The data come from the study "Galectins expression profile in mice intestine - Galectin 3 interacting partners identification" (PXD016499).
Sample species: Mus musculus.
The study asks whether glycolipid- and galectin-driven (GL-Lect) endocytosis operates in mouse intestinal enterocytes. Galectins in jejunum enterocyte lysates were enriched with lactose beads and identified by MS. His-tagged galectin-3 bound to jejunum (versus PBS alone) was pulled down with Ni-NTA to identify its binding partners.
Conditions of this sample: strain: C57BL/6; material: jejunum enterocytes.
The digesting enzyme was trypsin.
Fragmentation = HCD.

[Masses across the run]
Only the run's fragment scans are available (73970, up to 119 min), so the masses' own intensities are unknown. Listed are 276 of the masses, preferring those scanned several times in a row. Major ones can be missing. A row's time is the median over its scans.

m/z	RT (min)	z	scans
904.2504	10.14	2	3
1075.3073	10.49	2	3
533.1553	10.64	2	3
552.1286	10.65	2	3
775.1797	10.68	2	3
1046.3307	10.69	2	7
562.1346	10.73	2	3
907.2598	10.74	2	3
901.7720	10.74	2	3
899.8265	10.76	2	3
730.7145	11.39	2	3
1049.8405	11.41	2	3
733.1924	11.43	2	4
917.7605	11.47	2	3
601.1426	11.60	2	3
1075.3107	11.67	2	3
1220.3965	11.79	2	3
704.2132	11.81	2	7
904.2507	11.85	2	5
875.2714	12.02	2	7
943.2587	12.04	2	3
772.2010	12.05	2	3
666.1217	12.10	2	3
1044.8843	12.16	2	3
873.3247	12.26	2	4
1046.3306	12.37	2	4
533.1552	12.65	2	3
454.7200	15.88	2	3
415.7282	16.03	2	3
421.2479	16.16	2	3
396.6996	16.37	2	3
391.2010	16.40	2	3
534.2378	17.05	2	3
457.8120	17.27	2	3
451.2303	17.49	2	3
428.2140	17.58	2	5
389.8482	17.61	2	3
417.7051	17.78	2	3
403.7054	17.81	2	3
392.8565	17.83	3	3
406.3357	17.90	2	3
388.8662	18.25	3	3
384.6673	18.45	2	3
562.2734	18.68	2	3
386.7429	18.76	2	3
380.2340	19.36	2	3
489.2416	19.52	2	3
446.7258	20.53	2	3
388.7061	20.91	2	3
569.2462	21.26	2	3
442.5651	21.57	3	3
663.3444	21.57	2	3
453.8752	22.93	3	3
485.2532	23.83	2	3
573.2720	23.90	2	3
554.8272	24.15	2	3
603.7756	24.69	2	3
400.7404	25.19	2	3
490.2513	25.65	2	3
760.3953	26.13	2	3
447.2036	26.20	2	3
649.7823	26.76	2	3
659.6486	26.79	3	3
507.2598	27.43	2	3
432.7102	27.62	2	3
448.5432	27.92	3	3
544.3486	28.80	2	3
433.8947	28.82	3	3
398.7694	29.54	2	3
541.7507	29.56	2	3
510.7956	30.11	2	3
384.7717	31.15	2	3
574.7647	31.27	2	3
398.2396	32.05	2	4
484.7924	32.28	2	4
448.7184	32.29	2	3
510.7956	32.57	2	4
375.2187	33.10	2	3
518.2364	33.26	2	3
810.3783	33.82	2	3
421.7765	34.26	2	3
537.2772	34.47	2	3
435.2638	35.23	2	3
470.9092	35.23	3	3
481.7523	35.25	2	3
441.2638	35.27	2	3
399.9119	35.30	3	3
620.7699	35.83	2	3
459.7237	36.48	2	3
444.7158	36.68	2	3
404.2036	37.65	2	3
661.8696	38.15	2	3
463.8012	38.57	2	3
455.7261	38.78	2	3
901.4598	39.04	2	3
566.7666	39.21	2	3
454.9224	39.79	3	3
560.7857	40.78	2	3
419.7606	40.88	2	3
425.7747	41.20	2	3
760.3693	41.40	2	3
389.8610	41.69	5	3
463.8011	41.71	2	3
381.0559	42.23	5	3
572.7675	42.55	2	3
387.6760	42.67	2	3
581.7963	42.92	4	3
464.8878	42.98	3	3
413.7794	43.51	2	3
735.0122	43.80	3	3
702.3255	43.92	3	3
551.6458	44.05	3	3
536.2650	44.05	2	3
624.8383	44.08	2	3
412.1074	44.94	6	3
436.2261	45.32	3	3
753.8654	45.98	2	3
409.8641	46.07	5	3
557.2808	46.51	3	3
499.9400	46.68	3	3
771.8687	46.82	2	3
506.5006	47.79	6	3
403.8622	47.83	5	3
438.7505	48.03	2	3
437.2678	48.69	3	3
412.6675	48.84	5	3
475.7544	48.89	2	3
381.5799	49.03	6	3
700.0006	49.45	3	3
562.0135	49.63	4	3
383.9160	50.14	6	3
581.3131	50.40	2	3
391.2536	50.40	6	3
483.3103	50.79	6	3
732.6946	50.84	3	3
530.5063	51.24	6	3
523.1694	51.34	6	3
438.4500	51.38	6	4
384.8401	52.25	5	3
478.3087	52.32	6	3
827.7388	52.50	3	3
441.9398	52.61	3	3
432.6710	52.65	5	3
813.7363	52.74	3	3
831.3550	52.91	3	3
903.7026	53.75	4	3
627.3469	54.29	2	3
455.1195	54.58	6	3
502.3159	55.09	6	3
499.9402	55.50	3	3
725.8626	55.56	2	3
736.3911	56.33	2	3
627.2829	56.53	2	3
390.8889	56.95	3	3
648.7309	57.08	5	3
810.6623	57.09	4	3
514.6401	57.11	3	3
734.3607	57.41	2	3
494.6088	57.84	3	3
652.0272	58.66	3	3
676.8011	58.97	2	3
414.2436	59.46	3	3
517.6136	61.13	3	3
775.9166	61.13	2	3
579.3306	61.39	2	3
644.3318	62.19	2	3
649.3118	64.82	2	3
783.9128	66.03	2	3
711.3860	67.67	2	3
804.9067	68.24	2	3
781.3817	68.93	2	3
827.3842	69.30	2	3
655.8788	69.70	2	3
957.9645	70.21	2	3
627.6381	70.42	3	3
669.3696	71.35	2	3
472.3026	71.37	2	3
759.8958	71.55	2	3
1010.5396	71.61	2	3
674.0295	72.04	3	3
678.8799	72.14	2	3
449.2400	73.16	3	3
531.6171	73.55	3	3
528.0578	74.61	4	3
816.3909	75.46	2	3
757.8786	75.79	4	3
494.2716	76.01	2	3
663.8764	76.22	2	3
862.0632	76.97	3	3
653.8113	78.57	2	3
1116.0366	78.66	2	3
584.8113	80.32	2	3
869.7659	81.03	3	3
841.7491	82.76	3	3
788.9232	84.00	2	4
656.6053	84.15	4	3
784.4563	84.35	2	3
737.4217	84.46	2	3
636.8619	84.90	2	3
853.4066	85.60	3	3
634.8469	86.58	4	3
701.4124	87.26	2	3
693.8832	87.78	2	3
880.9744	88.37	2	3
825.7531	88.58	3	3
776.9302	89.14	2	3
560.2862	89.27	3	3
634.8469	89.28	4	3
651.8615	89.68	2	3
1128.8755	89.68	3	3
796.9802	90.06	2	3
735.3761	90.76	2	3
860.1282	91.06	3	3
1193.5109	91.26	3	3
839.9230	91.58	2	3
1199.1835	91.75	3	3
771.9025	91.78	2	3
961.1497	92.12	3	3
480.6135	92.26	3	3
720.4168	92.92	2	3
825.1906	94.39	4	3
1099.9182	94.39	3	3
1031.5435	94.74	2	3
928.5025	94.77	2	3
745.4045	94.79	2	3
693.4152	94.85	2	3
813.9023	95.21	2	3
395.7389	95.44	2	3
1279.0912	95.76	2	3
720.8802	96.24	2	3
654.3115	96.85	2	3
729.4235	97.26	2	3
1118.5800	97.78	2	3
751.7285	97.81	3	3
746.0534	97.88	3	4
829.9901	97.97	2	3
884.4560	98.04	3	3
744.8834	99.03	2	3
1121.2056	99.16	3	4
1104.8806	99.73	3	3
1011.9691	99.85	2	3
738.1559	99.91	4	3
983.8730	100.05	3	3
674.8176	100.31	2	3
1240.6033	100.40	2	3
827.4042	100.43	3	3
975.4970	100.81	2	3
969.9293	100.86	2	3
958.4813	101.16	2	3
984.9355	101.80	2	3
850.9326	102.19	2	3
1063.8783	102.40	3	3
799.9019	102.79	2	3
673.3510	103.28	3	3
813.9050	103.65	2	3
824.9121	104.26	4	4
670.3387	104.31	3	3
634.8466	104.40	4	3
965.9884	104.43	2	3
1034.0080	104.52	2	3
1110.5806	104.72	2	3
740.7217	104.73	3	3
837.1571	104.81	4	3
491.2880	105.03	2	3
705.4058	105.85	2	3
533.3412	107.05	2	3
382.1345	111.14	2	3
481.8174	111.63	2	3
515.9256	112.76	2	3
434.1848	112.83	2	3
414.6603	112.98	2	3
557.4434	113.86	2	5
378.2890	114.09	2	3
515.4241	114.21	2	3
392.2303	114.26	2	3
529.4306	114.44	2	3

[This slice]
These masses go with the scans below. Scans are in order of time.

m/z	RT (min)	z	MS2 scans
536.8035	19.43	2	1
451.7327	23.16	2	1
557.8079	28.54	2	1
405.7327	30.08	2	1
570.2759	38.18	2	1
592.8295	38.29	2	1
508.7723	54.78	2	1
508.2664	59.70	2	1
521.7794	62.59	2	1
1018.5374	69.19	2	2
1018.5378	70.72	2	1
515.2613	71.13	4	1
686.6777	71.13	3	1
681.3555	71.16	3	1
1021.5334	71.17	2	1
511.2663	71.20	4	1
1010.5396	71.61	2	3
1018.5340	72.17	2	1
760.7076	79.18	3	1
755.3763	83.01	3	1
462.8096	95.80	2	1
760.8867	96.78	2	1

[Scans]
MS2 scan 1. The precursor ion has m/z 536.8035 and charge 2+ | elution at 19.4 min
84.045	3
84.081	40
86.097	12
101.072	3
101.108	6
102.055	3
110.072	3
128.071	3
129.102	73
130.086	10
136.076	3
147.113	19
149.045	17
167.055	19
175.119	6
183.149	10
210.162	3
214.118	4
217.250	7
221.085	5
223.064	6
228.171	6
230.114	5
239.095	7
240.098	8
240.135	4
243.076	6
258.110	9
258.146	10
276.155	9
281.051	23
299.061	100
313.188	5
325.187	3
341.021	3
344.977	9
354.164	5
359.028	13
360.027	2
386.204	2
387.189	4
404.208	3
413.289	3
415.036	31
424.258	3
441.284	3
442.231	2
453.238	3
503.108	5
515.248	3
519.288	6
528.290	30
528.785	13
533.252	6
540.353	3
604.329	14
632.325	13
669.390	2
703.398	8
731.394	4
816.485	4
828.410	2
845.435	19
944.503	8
Peptide matches:
- KVNVVEQEK - high, 99%
Identified fragments: y1-H2O (129.10), immonium K-NH3 (84.08), precursor-NH3++ (528.29), y1 (147.11), y7 (845.44), y5 (632.33), y2-H2O (258.15), y1-NH3 (130.09), y2 (276.16), y8 (944.50), a1 (101.11), b2 (228.17), y4 (533.25), int VNV (313.19), y3-NH3 (387.19), y6 (731.39), immonium Q (101.07), immonium E (102.06), b2-H2O (210.16), immonium E-H2O (84.05), a4 (413.29), b4 (441.28), b3-NH3 (325.19), b4-NH3 (424.26), b5 (540.35), y4-H2O (515.25), int NVVE (442.23), b6 (669.39), y3-H2O (386.20), y7-NH3 (828.41)

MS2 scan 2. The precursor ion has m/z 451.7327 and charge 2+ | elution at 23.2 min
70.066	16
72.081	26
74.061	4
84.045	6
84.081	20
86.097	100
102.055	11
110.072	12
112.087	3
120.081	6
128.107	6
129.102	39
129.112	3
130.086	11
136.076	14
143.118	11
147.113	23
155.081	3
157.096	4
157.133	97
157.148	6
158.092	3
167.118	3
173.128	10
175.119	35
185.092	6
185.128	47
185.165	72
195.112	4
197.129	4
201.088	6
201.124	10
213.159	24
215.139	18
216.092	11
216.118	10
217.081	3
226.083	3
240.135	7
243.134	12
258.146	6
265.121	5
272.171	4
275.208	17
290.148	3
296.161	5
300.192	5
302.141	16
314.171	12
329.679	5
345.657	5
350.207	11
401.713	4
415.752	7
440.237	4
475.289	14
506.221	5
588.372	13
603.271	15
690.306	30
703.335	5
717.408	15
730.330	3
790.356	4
Peptide matches:
- VISPSEDR - high, 98%
Identified fragments: immonium L/I (86.10), a2 (185.17), y1 (175.12), y6 (690.31), immonium V (72.08), b2 (213.16), immonium P (70.07), y5++ (302.14), y5 (603.27), immonium E (102.06), immonium E-H2O (84.05), y4 (506.22), y6++ (345.66), b3 (300.19), y2 (290.15), immonium R (129.11), y1-NH3 (158.09), immonium R-NH3 (112.09)

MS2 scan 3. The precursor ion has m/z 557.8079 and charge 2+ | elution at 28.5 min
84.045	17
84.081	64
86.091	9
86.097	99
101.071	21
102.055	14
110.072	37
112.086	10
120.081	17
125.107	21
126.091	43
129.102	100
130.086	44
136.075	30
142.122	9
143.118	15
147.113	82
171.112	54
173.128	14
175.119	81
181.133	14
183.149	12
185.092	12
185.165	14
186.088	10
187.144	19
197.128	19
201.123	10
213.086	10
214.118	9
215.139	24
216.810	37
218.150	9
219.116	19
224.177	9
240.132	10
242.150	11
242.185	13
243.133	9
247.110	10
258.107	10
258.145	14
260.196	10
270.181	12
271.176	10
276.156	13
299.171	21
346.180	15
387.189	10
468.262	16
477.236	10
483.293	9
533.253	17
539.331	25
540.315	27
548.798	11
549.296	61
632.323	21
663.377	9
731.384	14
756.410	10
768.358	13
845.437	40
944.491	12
Compared with scan 1, the neutral mass is about 42.01 Da heavier. Shared peaks include scan 1's y1, y2, y4, y5, y6, y7 and y8. Shifted by that mass: that scan's b2 to 270.18, b4 to 483.29.
Peptide matches:
- [Acetyl]-KVNVVEQEK - fairly high, 85%
- another sequence or form - very low, 15%
Identified fragments: y1-H2O (129.10), y1 (147.11), immonium K-NH3 (84.08), precursor-NH3++ (549.30), b1 (171.11), y1-NH3 (130.09), y7 (845.44), immonium Q (101.07), y5 (632.32), y4 (533.25), immonium E-H2O (84.05), a1 (143.12), y2-H2O (258.15), immonium E (102.06), y6 (731.38), a2 (242.19), y2 (276.16), b2 (270.18), y8 (944.49), b4++ (242.15), precursor-H2O++ (548.80), y3-NH3 (387.19), b4 (483.29)

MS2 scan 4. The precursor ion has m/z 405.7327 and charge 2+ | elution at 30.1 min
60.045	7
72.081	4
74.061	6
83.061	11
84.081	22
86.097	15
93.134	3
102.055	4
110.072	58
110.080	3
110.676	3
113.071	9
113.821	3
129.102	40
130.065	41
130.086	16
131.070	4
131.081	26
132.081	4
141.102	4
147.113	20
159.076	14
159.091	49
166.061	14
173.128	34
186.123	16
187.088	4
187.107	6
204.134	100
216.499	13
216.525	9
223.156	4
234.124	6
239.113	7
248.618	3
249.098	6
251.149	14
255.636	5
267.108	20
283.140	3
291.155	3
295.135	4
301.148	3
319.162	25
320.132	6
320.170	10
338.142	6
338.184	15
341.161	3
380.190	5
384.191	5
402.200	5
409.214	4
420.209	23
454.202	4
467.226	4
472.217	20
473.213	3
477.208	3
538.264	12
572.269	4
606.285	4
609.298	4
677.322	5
Peptide matches: no reliable match

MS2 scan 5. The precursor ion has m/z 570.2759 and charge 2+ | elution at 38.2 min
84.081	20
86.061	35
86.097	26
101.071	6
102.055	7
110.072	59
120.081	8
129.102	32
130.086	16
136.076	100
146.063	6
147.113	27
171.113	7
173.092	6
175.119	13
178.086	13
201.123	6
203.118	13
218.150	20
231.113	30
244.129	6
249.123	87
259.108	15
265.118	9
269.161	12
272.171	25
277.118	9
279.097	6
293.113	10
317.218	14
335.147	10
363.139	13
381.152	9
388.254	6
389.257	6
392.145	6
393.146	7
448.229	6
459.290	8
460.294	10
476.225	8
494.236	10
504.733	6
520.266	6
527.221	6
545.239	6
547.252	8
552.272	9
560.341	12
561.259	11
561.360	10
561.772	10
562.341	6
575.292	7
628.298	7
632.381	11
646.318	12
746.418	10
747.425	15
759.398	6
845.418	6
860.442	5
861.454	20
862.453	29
Peptide matches:
- EGGHIVYDHL - medium, 75%
- another sequence or form - very low, 25%
Identified fragments: immonium Y (136.08), immonium H (110.07), immonium L/I (86.10), b4-H2O (363.14), y2 (269.16), y5 (646.32), b5 (494.24), b4 (381.15), b5-H2O (476.23), y4 (547.25), a1 (102.06), b6-H2O (575.29), b9++ (504.73), y6 (759.40)

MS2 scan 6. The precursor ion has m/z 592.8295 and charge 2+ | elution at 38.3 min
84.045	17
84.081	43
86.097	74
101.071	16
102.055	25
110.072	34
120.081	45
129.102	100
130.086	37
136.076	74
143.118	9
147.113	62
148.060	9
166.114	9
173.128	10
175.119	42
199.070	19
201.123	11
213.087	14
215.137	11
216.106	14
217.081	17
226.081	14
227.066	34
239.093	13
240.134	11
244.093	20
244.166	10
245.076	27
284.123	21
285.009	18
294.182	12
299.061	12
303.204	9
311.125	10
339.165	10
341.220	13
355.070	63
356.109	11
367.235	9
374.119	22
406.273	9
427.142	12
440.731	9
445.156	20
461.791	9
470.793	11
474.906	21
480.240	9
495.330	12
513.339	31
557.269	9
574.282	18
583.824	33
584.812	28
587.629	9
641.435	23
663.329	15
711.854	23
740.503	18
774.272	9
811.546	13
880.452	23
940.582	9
Peptide matches:
- [Acetyl]-SDEAVKPLGVK - medium, 80%
- another sequence or form - very low, 20%
Identified fragments: y1-H2O (129.10), immonium L/I (86.10), y1 (147.11), immonium K-NH3 (84.08), y1-NH3 (130.09), b2-H2O (227.07), precursor-H2O++ (583.82), y5 (513.34), b2 (245.08), a1 (102.06), y6 (641.44), b3 (374.12), b4 (445.16), y7 (740.50), immonium E-H2O (84.05), a2 (217.08), y8 (811.55), b4-H2O (427.14), y9++ (470.79), b3-H2O (356.11), y9 (940.58), y3 (303.20), int PLGV (367.24), y9-H2O++ (461.79), y8++ (406.27)

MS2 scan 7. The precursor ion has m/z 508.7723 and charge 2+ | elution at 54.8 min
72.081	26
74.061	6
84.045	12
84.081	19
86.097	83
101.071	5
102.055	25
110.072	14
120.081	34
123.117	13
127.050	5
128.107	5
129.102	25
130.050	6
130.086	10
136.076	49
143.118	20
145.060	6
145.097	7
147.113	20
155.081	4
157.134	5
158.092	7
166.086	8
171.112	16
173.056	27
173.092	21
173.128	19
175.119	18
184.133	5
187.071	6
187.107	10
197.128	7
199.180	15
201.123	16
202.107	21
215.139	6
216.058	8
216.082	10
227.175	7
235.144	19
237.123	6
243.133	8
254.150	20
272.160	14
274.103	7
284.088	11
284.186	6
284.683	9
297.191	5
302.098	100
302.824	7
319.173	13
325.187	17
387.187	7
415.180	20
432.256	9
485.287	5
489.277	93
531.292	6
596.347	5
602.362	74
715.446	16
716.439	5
Peptide matches:
- DGEIIGLSGR - high, 99%
Identified fragments: b3 (302.10), y5 (489.28), immonium L/I (86.10), y6 (602.36), b2 (173.06), immonium E (102.06), int IG-CO (143.12), b4 (415.18), int LS-CO (173.13), y1 (175.12), y7 (715.45), int LS (201.12), int IG (171.11), int II-CO (199.18), y3 (319.17), immonium E-H2O (84.05), b3-H2O (284.09), y4 (432.26), int EI (243.13), a3 (274.10), int II (227.18), y1-NH3 (158.09), a4 (387.19), int GE (187.07), int EI-CO (215.14), a2 (145.06)

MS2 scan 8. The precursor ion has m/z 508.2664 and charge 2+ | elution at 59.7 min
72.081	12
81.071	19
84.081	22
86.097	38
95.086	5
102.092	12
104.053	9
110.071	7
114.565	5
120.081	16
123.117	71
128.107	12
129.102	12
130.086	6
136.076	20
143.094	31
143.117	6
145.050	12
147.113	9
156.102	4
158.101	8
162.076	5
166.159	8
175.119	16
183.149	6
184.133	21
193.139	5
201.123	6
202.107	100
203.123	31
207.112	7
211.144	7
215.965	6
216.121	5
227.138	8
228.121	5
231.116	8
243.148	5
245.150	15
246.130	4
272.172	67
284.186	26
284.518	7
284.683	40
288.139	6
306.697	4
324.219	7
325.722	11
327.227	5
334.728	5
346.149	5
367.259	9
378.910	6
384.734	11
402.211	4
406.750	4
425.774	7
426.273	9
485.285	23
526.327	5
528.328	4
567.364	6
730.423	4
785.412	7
Peptide matches:
- MVGLDIDPR - high, 98%
Identified fragments: y2 (272.17), immonium L/I (86.10), a2 (203.12), y1 (175.12), immonium V (72.08), immonium M (104.05), b2 (231.12), y7 (785.41), b3 (288.14)

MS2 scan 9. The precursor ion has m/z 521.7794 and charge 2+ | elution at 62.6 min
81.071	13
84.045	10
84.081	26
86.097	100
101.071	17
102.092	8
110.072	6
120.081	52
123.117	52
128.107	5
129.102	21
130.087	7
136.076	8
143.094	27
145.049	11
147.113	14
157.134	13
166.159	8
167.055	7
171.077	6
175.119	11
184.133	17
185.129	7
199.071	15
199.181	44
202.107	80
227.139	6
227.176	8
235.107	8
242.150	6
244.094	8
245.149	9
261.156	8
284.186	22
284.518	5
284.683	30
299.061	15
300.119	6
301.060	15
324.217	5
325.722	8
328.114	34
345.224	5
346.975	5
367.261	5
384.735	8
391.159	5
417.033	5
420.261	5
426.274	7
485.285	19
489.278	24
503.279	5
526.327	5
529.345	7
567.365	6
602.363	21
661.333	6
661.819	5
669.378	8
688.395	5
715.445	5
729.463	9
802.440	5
Against scan 7, the neutral mass is about 26.01 Da heavier. Recurring here: scan 7's y1, y5, y6 and y7. Moved by the same mass: that scan's b2 to 199.07, b3 to 328.11.
Peptide matches:
- [Delta:H(2)C(2)]-DGEIIGLSGR - medium, 65%
- another sequence or form - very low, 35%
Identified fragments: immonium L/I (86.10), b3 (328.11), y5 (489.28), y6 (602.36), b2 (199.07), y1 (175.12), immonium E-H2O (84.05), a3 (300.12), a2 (171.08), y7 (715.45)

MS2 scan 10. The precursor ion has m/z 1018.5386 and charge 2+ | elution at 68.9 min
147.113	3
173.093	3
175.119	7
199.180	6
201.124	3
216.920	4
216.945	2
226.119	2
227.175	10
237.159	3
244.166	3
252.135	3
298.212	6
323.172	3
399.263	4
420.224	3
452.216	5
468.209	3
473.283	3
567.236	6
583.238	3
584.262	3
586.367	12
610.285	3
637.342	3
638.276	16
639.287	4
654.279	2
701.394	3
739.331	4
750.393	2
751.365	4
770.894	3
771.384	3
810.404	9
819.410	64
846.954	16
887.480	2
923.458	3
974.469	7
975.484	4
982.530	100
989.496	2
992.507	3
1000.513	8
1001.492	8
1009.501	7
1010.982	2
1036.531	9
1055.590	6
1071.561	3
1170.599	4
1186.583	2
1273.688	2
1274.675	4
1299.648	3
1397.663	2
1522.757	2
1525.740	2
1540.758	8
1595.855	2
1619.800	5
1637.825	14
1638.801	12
Peptide matches: no peptide assigned

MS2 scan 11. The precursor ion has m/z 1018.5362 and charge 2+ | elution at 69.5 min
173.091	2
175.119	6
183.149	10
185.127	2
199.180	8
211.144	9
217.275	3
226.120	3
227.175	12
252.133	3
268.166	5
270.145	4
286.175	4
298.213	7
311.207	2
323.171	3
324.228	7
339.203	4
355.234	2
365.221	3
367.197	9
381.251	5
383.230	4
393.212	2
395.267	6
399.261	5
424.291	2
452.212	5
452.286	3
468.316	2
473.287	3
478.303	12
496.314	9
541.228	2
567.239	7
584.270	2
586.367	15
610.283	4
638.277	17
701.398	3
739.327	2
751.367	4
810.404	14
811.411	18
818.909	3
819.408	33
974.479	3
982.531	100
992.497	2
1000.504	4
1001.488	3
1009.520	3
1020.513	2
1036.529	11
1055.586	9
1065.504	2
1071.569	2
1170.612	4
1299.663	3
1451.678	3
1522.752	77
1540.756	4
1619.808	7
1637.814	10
Peptide matches:
- ILATPP[Oxidation]QEDAPSVDIANIR - medium, 75%
- another sequence or form - very low, 25%
Identified fragments: y14-H2O (1522.75), y15++ (819.41), y5 (586.37), y15-H2O++ (810.40), b5-H2O (478.30), b2 (227.18), y15 (1637.81), b5 (496.31), y10 (1055.59), a2 (199.18), b3 (298.21), y15-H2O (1619.81), y1 (175.12), b4 (399.26), int LAT-H2O (268.17), b4-H2O (381.25), int ATP (270.15), y11 (1170.61), int LATP (383.23), int LAT (286.18), y14 (1540.76), y4 (473.29), y12 (1299.66), y6 (701.40), int ATP-H2O (252.13), a5 (468.32), int AT (173.09), int LA (185.13)

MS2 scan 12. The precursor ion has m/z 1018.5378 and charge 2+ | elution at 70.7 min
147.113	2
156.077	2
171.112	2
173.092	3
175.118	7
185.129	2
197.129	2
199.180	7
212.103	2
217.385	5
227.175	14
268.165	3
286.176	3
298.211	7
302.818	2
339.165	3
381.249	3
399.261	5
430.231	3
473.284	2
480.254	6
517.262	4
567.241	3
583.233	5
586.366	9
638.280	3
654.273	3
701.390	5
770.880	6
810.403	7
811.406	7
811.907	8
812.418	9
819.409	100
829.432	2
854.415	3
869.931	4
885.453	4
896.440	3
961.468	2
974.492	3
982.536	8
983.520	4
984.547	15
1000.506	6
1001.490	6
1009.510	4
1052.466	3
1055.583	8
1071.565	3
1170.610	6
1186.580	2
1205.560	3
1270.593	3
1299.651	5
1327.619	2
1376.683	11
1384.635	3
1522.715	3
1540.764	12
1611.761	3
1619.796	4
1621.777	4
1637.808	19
Peptide matches:
- ILATPP[Oxidation]QEDAPSVDIANIR - medium, 75%
- another sequence or form - very low, 25%
Identified fragments: y15++ (819.41), y15 (1637.81), y9 (984.55), b2 (227.18), y14 (1540.76), y5 (586.37), y10 (1055.58), a2 (199.18), y1 (175.12), y15-H2O++ (810.40), b3 (298.21), y14++ (770.88), y11 (1170.61), y12 (1299.65), y6 (701.39), b4 (399.26), int PP[Oxidation]QED (583.23), y16++ (869.93), y15-H2O (1619.80), int AT (173.09), y17-H2O++ (896.44), int LAT-H2O (268.17), int PP[Oxidation]Q (339.17), int LAT (286.18), b4-H2O (381.25), int PP[Oxidation]QEDA (654.27), y4 (473.28), int LA (185.13)

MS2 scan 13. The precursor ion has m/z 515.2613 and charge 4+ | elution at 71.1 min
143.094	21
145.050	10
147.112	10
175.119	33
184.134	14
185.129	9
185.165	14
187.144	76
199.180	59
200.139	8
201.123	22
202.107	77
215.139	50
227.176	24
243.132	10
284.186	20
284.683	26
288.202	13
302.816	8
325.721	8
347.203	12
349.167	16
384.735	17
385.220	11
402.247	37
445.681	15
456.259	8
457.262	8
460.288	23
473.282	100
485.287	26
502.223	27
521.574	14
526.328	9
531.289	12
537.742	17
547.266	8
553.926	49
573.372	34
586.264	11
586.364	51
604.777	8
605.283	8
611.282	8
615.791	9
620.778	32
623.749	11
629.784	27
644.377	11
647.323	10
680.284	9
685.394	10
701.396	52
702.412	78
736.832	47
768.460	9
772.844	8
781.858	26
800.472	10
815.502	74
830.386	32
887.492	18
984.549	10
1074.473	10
Peptide matches:
- ILATPPQEDAPSVDIANIR with a potassium ion in place of a proton (+37.956 Da) (unlocalised) - fairly high, 90%
Identified fragments: y4 (473.28), a2 (199.18), y6 (701.40), y5 (586.36), y3 (402.25), y1 (175.12), y15++ (830.39), y14++ (781.86), b2 (227.18), y8 (887.49), y2 (288.20), y3-NH3 (385.22), b10 (1074.47), y7 (800.47), y9 (984.55), y4-NH3 (456.26), y11++ iso1 (605.28), y11++ (604.78), y14-H2O++ (772.84)

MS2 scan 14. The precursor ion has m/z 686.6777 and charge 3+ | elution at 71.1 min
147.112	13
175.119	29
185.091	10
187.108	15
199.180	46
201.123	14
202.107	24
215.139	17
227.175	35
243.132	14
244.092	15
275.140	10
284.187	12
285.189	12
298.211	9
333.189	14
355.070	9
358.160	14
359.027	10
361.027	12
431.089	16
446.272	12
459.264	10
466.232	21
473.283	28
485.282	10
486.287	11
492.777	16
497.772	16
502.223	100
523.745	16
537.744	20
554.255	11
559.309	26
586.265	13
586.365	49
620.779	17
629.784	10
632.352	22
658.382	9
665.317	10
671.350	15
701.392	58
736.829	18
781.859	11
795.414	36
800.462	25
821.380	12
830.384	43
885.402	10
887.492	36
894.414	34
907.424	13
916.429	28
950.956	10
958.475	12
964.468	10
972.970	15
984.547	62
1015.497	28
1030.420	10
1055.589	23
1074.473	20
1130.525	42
The same neutral mass as scan 13, in a different charge state and at about the same time. A modification may sit on another residue here, which would move the fragments between the two sites. The peaks in common include that scan's y4, y5, y6, y7, y8, y9, y14++ and y15++.
Peptide matches:
- ILATPPQEDAPSVDIANIR + a calcium ion in place of two protons (+37.947 Da) (site open) - fairly high, 90%
Identified fragments: y9 (984.55), y6 (701.39), y5 (586.37), a2 (199.18), y15++ (830.38), y8 (887.49), b2 (227.18), y1 (175.12), y17++ (916.43), y4 (473.28), y7 (800.46), y10 (1055.59), b10 (1074.47), y9++ (492.78), y18++ (972.97), int SV (187.11), y17-H2O++ (907.42), y15-H2O++ (821.38), y14++ (781.86), int PS (185.09), b3 (298.21)

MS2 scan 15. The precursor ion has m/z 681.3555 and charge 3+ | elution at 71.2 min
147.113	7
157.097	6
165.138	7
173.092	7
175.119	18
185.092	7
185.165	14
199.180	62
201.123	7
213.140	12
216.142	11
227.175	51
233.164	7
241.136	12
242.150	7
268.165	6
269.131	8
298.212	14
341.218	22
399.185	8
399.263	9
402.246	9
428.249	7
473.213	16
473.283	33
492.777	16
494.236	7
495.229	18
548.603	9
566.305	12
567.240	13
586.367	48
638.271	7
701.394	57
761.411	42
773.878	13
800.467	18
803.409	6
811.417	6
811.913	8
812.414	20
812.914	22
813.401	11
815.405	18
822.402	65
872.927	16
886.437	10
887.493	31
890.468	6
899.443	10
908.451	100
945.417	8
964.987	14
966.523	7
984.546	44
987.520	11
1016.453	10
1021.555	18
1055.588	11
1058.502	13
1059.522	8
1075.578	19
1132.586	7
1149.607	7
Compared with scan 14, this peptide measures about 15.97 Da lighter. The peaks in common include scan 14's y4, y5, y6, y7, y8, y9, y9++ and y10. Moved by the same mass, divided by the ion's charge: that scan's y14++ to 773.88, y15++ to 822.40, y17++ to 908.45, y18++ to 964.99.
Peptide matches:
- ILATPPQEDAPSVDIANIR and a sodium ion in place of a proton (+21.982 Da), position not fixed by the fragments - fairly high, 90%
Identified fragments: y17++ (908.45), y15++ (822.40), a2 (199.18), y6 (701.39), b2 (227.18), y5 (586.37), y9 (984.55), y4 (473.28), y8 (887.49), y1 (175.12), y7 (800.47), y16++ (872.93), y9++ (492.78), y18++ (964.99), b3 (298.21), y14++ (773.88), y10 (1055.59), y15-H2O++ (813.40), y17-H2O++ (899.44), b4 (399.26), y3 (402.25), int PSVD (399.19), int PS (185.09), int AT (173.09), int PS-CO (157.10)

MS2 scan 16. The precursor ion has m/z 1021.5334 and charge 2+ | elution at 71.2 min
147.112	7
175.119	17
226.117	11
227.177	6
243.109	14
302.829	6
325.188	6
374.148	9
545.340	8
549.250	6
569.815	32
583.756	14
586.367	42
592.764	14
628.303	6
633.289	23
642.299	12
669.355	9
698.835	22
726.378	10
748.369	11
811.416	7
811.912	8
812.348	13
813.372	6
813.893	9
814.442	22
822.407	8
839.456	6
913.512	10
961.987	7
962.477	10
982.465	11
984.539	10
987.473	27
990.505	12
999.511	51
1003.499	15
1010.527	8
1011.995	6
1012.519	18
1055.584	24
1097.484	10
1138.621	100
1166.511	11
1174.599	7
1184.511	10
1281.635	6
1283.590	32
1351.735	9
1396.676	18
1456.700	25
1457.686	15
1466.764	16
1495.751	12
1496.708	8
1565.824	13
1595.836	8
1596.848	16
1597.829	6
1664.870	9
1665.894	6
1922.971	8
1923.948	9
Peptide matches:
- ILATPPQEDAPSVDIANIR plus a sodium ion in place of a proton (+21.982 Da), site not determined - low, 40%
- another sequence or form - low, 60%
Identified fragments: y5 (586.37), b9 (987.47), b14 (1456.70), y10 (1055.58), precursor-H2O++ (1012.52), y1 (175.12), y9 (984.54), y15-NH3++ (813.89), y15++ (822.41), b2 (227.18)

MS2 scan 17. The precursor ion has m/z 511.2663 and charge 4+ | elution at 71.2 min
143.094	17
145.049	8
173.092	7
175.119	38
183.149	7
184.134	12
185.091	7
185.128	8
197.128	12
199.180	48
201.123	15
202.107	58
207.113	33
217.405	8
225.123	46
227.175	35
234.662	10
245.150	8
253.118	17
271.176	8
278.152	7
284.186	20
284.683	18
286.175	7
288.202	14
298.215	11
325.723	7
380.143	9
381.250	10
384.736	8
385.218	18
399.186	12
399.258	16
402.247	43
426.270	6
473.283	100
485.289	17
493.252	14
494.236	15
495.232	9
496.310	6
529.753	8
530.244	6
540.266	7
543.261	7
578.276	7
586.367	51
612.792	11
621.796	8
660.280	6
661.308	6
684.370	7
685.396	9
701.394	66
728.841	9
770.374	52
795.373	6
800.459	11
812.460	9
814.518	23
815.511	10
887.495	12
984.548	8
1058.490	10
The same neutral mass as scan 15, at another charge and at about the same time. Recurring here: scan 15's y1, y3, y4, y5, y6, y7, y8 and y9.
Peptide matches:
- ILATPPQEDAPSVDIANIR with a sodium ion in place of a proton (+21.982 Da); the site is not settled - fairly high, 90%
Identified fragments: y4 (473.28), y6 (701.39), y5 (586.37), a2 (199.18), y3 (402.25), y1 (175.12), b2 (227.18), y3-NH3 (385.22), b4 (399.26), y2 (288.20), int PSVD (399.19), y8 (887.50), b3 (298.22), y7 (800.46), b4-H2O (381.25), y9 (984.55), int LA (185.13), y2-NH3 (271.18), int PS (185.09), int AT (173.09), y6-NH3 (684.37), int LAT (286.18), b5 (496.31)

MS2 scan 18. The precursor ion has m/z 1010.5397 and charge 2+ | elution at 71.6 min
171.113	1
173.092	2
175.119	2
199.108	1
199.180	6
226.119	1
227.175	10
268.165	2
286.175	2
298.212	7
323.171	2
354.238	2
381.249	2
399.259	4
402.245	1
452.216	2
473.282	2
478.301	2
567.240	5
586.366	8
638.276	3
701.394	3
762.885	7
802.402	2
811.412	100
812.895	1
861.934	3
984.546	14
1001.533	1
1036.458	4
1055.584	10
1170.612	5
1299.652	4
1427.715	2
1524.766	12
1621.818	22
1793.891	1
Relative to scan 17, this peptide measures about 21.97 Da lighter. The peaks in common include scan 17's b3, b4, y1, y3, y4, y5, y6 and y9.
Peptide matches:
- ILATPPQEDAPSVDIANIR - high, 99%
Identified fragments: y15++ (811.41), y15 (1621.82), y9 (984.55), y14 (1524.77), y10 (1055.58), b2 (227.18), y5 (586.37), y14++ (762.89), b3 (298.21), a2 (199.18), y11 (1170.61), int PPQED (567.24), y12 (1299.65), b4 (399.26), int PPQEDA (638.28), y16++ (861.93), y6 (701.39), y4 (473.28), int PPQE (452.22), int AT (173.09), y1 (175.12), b4-H2O (381.25), int LAT-H2O (268.17), int PPQ (323.17), y13 (1427.72), int LAT (286.18), y15-H2O++ (802.40), b5-H2O (478.30), int TP-CO (171.11), int PQ (226.12), y17 (1793.89), int TP (199.11), y3 (402.25), precursor-H2O++ (1001.53)

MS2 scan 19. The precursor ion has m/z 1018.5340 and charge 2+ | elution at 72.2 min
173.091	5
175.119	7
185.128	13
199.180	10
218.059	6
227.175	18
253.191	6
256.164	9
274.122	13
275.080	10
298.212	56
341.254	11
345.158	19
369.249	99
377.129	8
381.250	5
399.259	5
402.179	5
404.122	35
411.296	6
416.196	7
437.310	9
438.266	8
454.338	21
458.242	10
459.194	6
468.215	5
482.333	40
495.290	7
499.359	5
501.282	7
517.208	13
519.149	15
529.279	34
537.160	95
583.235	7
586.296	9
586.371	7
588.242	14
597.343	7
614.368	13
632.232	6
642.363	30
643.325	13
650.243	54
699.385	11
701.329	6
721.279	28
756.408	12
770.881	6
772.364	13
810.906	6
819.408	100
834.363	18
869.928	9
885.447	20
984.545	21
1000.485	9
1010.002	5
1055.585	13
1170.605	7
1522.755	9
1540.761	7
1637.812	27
Relative to scan 18, the neutral mass is about 15.99 Da heavier. Recurring here: that scan's b2, b3, b4, y1, y5, y9, y10 and y11. Shifted by that mass, divided by the ion's charge: that scan's y14 to 1540.76, y14++ to 770.88, y15 to 1637.81, y15++ to 819.41, y16++ to 869.93.
Peptide matches:
- ILATPP[Oxidation]QEDAPSVDIANIR - medium, 70%
- another sequence or form - very low, 30%
Identified fragments: y15++ (819.41), b3 (298.21), y15 (1637.81), y9 (984.55), b2 (227.18), y10 (1055.59), a2 (199.18), y16++ (869.93), y14-H2O (1522.76), y11 (1170.61), y1 (175.12), y14 (1540.76), y5 (586.37), int PP[Oxidation]QED (583.24), y14++ (770.88), b4-H2O (381.25), b4 (399.26)

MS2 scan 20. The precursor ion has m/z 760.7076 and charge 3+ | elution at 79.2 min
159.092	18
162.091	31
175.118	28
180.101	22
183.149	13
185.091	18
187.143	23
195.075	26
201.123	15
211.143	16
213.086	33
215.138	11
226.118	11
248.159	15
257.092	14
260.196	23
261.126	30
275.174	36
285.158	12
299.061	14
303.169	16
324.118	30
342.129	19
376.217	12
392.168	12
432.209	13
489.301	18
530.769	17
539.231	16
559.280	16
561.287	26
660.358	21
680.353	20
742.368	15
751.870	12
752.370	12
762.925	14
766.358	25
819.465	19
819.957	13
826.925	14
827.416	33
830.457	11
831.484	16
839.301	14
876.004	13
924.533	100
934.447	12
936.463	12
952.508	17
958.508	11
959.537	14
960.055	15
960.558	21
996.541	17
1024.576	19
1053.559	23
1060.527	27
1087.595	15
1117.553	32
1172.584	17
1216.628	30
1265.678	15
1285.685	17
Peptide matches:
- IM[Oxidation]MFIGGPATQGPGM[Oxidation]VVGDELK - fairly high, 85%
- IMM[Oxidation]FIGGPATQGPGM[Oxidation]VVGDELK - very low, 5%
Too few site-determining ions to place the modification firmly.
Identified fragments, assuming the first: y11 (1117.55), b2 (261.13), y10 (1060.53), y5 (561.29), b7 (766.36), y2 (260.20), y11-CH4SO (1053.56), y6 (660.36), y10++ (530.77), y11++ (559.28), b4 (539.23), b9 (934.45), b3 (392.17), y19-NH3++ (936.46), int GPA (226.12)

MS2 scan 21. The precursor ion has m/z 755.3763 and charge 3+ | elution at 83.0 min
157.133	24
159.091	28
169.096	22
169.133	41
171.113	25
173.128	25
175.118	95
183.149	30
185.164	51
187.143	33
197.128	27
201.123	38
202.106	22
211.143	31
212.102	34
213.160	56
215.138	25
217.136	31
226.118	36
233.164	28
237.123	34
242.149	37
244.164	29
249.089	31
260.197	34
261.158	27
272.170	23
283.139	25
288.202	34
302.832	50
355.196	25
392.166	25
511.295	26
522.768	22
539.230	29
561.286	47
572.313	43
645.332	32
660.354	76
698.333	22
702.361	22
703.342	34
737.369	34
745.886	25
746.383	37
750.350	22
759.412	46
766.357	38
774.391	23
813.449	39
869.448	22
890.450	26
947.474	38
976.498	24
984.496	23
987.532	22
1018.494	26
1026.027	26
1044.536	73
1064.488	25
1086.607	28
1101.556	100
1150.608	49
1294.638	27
Relative to scan 20, the neutral mass is about 15.99 Da lighter. Recurring here: that scan's b3, b4, b7, y2, y5 and y6. Moved by the same mass, divided by the ion's charge: that scan's y10 to 1044.54, y10++ to 522.77, y11 to 1101.56.
Peptide matches:
- IMM[Oxidation]FIGGPATQGPGMVVGDELK - medium, 70%
- IM[Oxidation]MFIGGPATQGPGMVVGDELK - very low, 30%
Too few site-determining ions to place the modification firmly.
Identified fragments, assuming the first: y11 (1101.56), y6 (660.35), y10 (1044.54), y5 (561.29), y7 (759.41), b7 (766.36), y9 (947.47), int GPA (226.12), int GGP (212.10), y2 (260.20), a2 (217.14), b4 (539.23), y8 (890.45), b3 (392.17), int QGP (283.14), b7-CH4SO (702.36), y10++ (522.77)

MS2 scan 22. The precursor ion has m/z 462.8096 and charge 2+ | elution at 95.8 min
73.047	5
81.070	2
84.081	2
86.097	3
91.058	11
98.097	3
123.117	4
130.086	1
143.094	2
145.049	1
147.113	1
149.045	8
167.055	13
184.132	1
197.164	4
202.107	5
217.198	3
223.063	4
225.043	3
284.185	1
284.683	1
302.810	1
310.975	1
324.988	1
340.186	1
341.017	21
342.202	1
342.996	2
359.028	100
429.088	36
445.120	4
Peptide matches: unassigned

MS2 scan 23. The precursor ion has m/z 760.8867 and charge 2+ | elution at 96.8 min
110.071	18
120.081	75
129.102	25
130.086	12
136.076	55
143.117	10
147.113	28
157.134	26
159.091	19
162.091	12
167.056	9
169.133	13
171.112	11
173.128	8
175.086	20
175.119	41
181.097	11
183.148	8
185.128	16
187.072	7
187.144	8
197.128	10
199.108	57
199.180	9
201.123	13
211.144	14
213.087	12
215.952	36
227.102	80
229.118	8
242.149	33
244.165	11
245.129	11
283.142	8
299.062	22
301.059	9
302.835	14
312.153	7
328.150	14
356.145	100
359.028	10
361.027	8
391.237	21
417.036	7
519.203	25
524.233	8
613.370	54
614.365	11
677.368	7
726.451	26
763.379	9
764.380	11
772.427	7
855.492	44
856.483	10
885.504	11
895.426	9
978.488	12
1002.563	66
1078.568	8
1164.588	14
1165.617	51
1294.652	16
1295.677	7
Peptide matches:
- [Delta:H(2)C(2)]-EAEYFELPELVR - fairly high, 90%
Identified fragments: b3 (356.15), b2 (227.10), immonium F (120.08), y8 (1002.56), a2 (199.11), immonium Y (136.08), y5 (613.37), y9 (1165.62), y7 (855.49), y1 (175.12), y6 (726.45), b4 (519.20), a3 (328.15), int LP (211.14), int LP-CO (183.15)

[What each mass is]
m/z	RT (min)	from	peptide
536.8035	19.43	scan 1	KVNVVEQEK
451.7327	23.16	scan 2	VISPSEDR
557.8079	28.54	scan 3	[Acetyl]-KVNVVEQEK
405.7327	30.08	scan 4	unknown
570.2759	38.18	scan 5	EGGHIVYDHL (uncertain)
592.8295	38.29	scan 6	[Acetyl]-SDEAVKPLGVK (uncertain)
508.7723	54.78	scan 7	DGEIIGLSGR
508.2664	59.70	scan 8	MVGLDIDPR
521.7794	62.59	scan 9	[Delta:H(2)C(2)]-DGEIIGLSGR (uncertain)
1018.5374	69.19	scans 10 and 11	ILATPP[Oxidation]QEDAPSVDIANIR (uncertain)
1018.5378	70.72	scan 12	ILATPP[Oxidation]QEDAPSVDIANIR (uncertain)
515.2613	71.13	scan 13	ILATPPQEDAPSVDIANIR and a potassium ion in place of a proton (+37.956 Da), position not fixed by the fragments
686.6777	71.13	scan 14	ILATPPQEDAPSVDIANIR plus a calcium ion in place of two protons (+37.947 Da), site not determined
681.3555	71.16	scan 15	ILATPPQEDAPSVDIANIR with a sodium ion in place of a proton (+21.982 Da) (unlocalised)
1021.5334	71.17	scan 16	ILATPPQEDAPSVDIANIR + a sodium ion in place of a proton (+21.982 Da) (site open) (only a guess)
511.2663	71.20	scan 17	ILATPPQEDAPSVDIANIR and a sodium ion in place of a proton (+21.982 Da), position not fixed by the fragments
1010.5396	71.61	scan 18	ILATPPQEDAPSVDIANIR
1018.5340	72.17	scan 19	ILATPP[Oxidation]QEDAPSVDIANIR (uncertain)
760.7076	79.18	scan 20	IM[Oxidation]MFIGGPATQGPGM[Oxidation]VVGDELK (site uncertain)
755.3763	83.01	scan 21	IMM[Oxidation]FIGGPATQGPGMVVGDELK (site uncertain)
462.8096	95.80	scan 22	unknown
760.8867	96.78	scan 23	[Delta:H(2)C(2)]-EAEYFELPELVR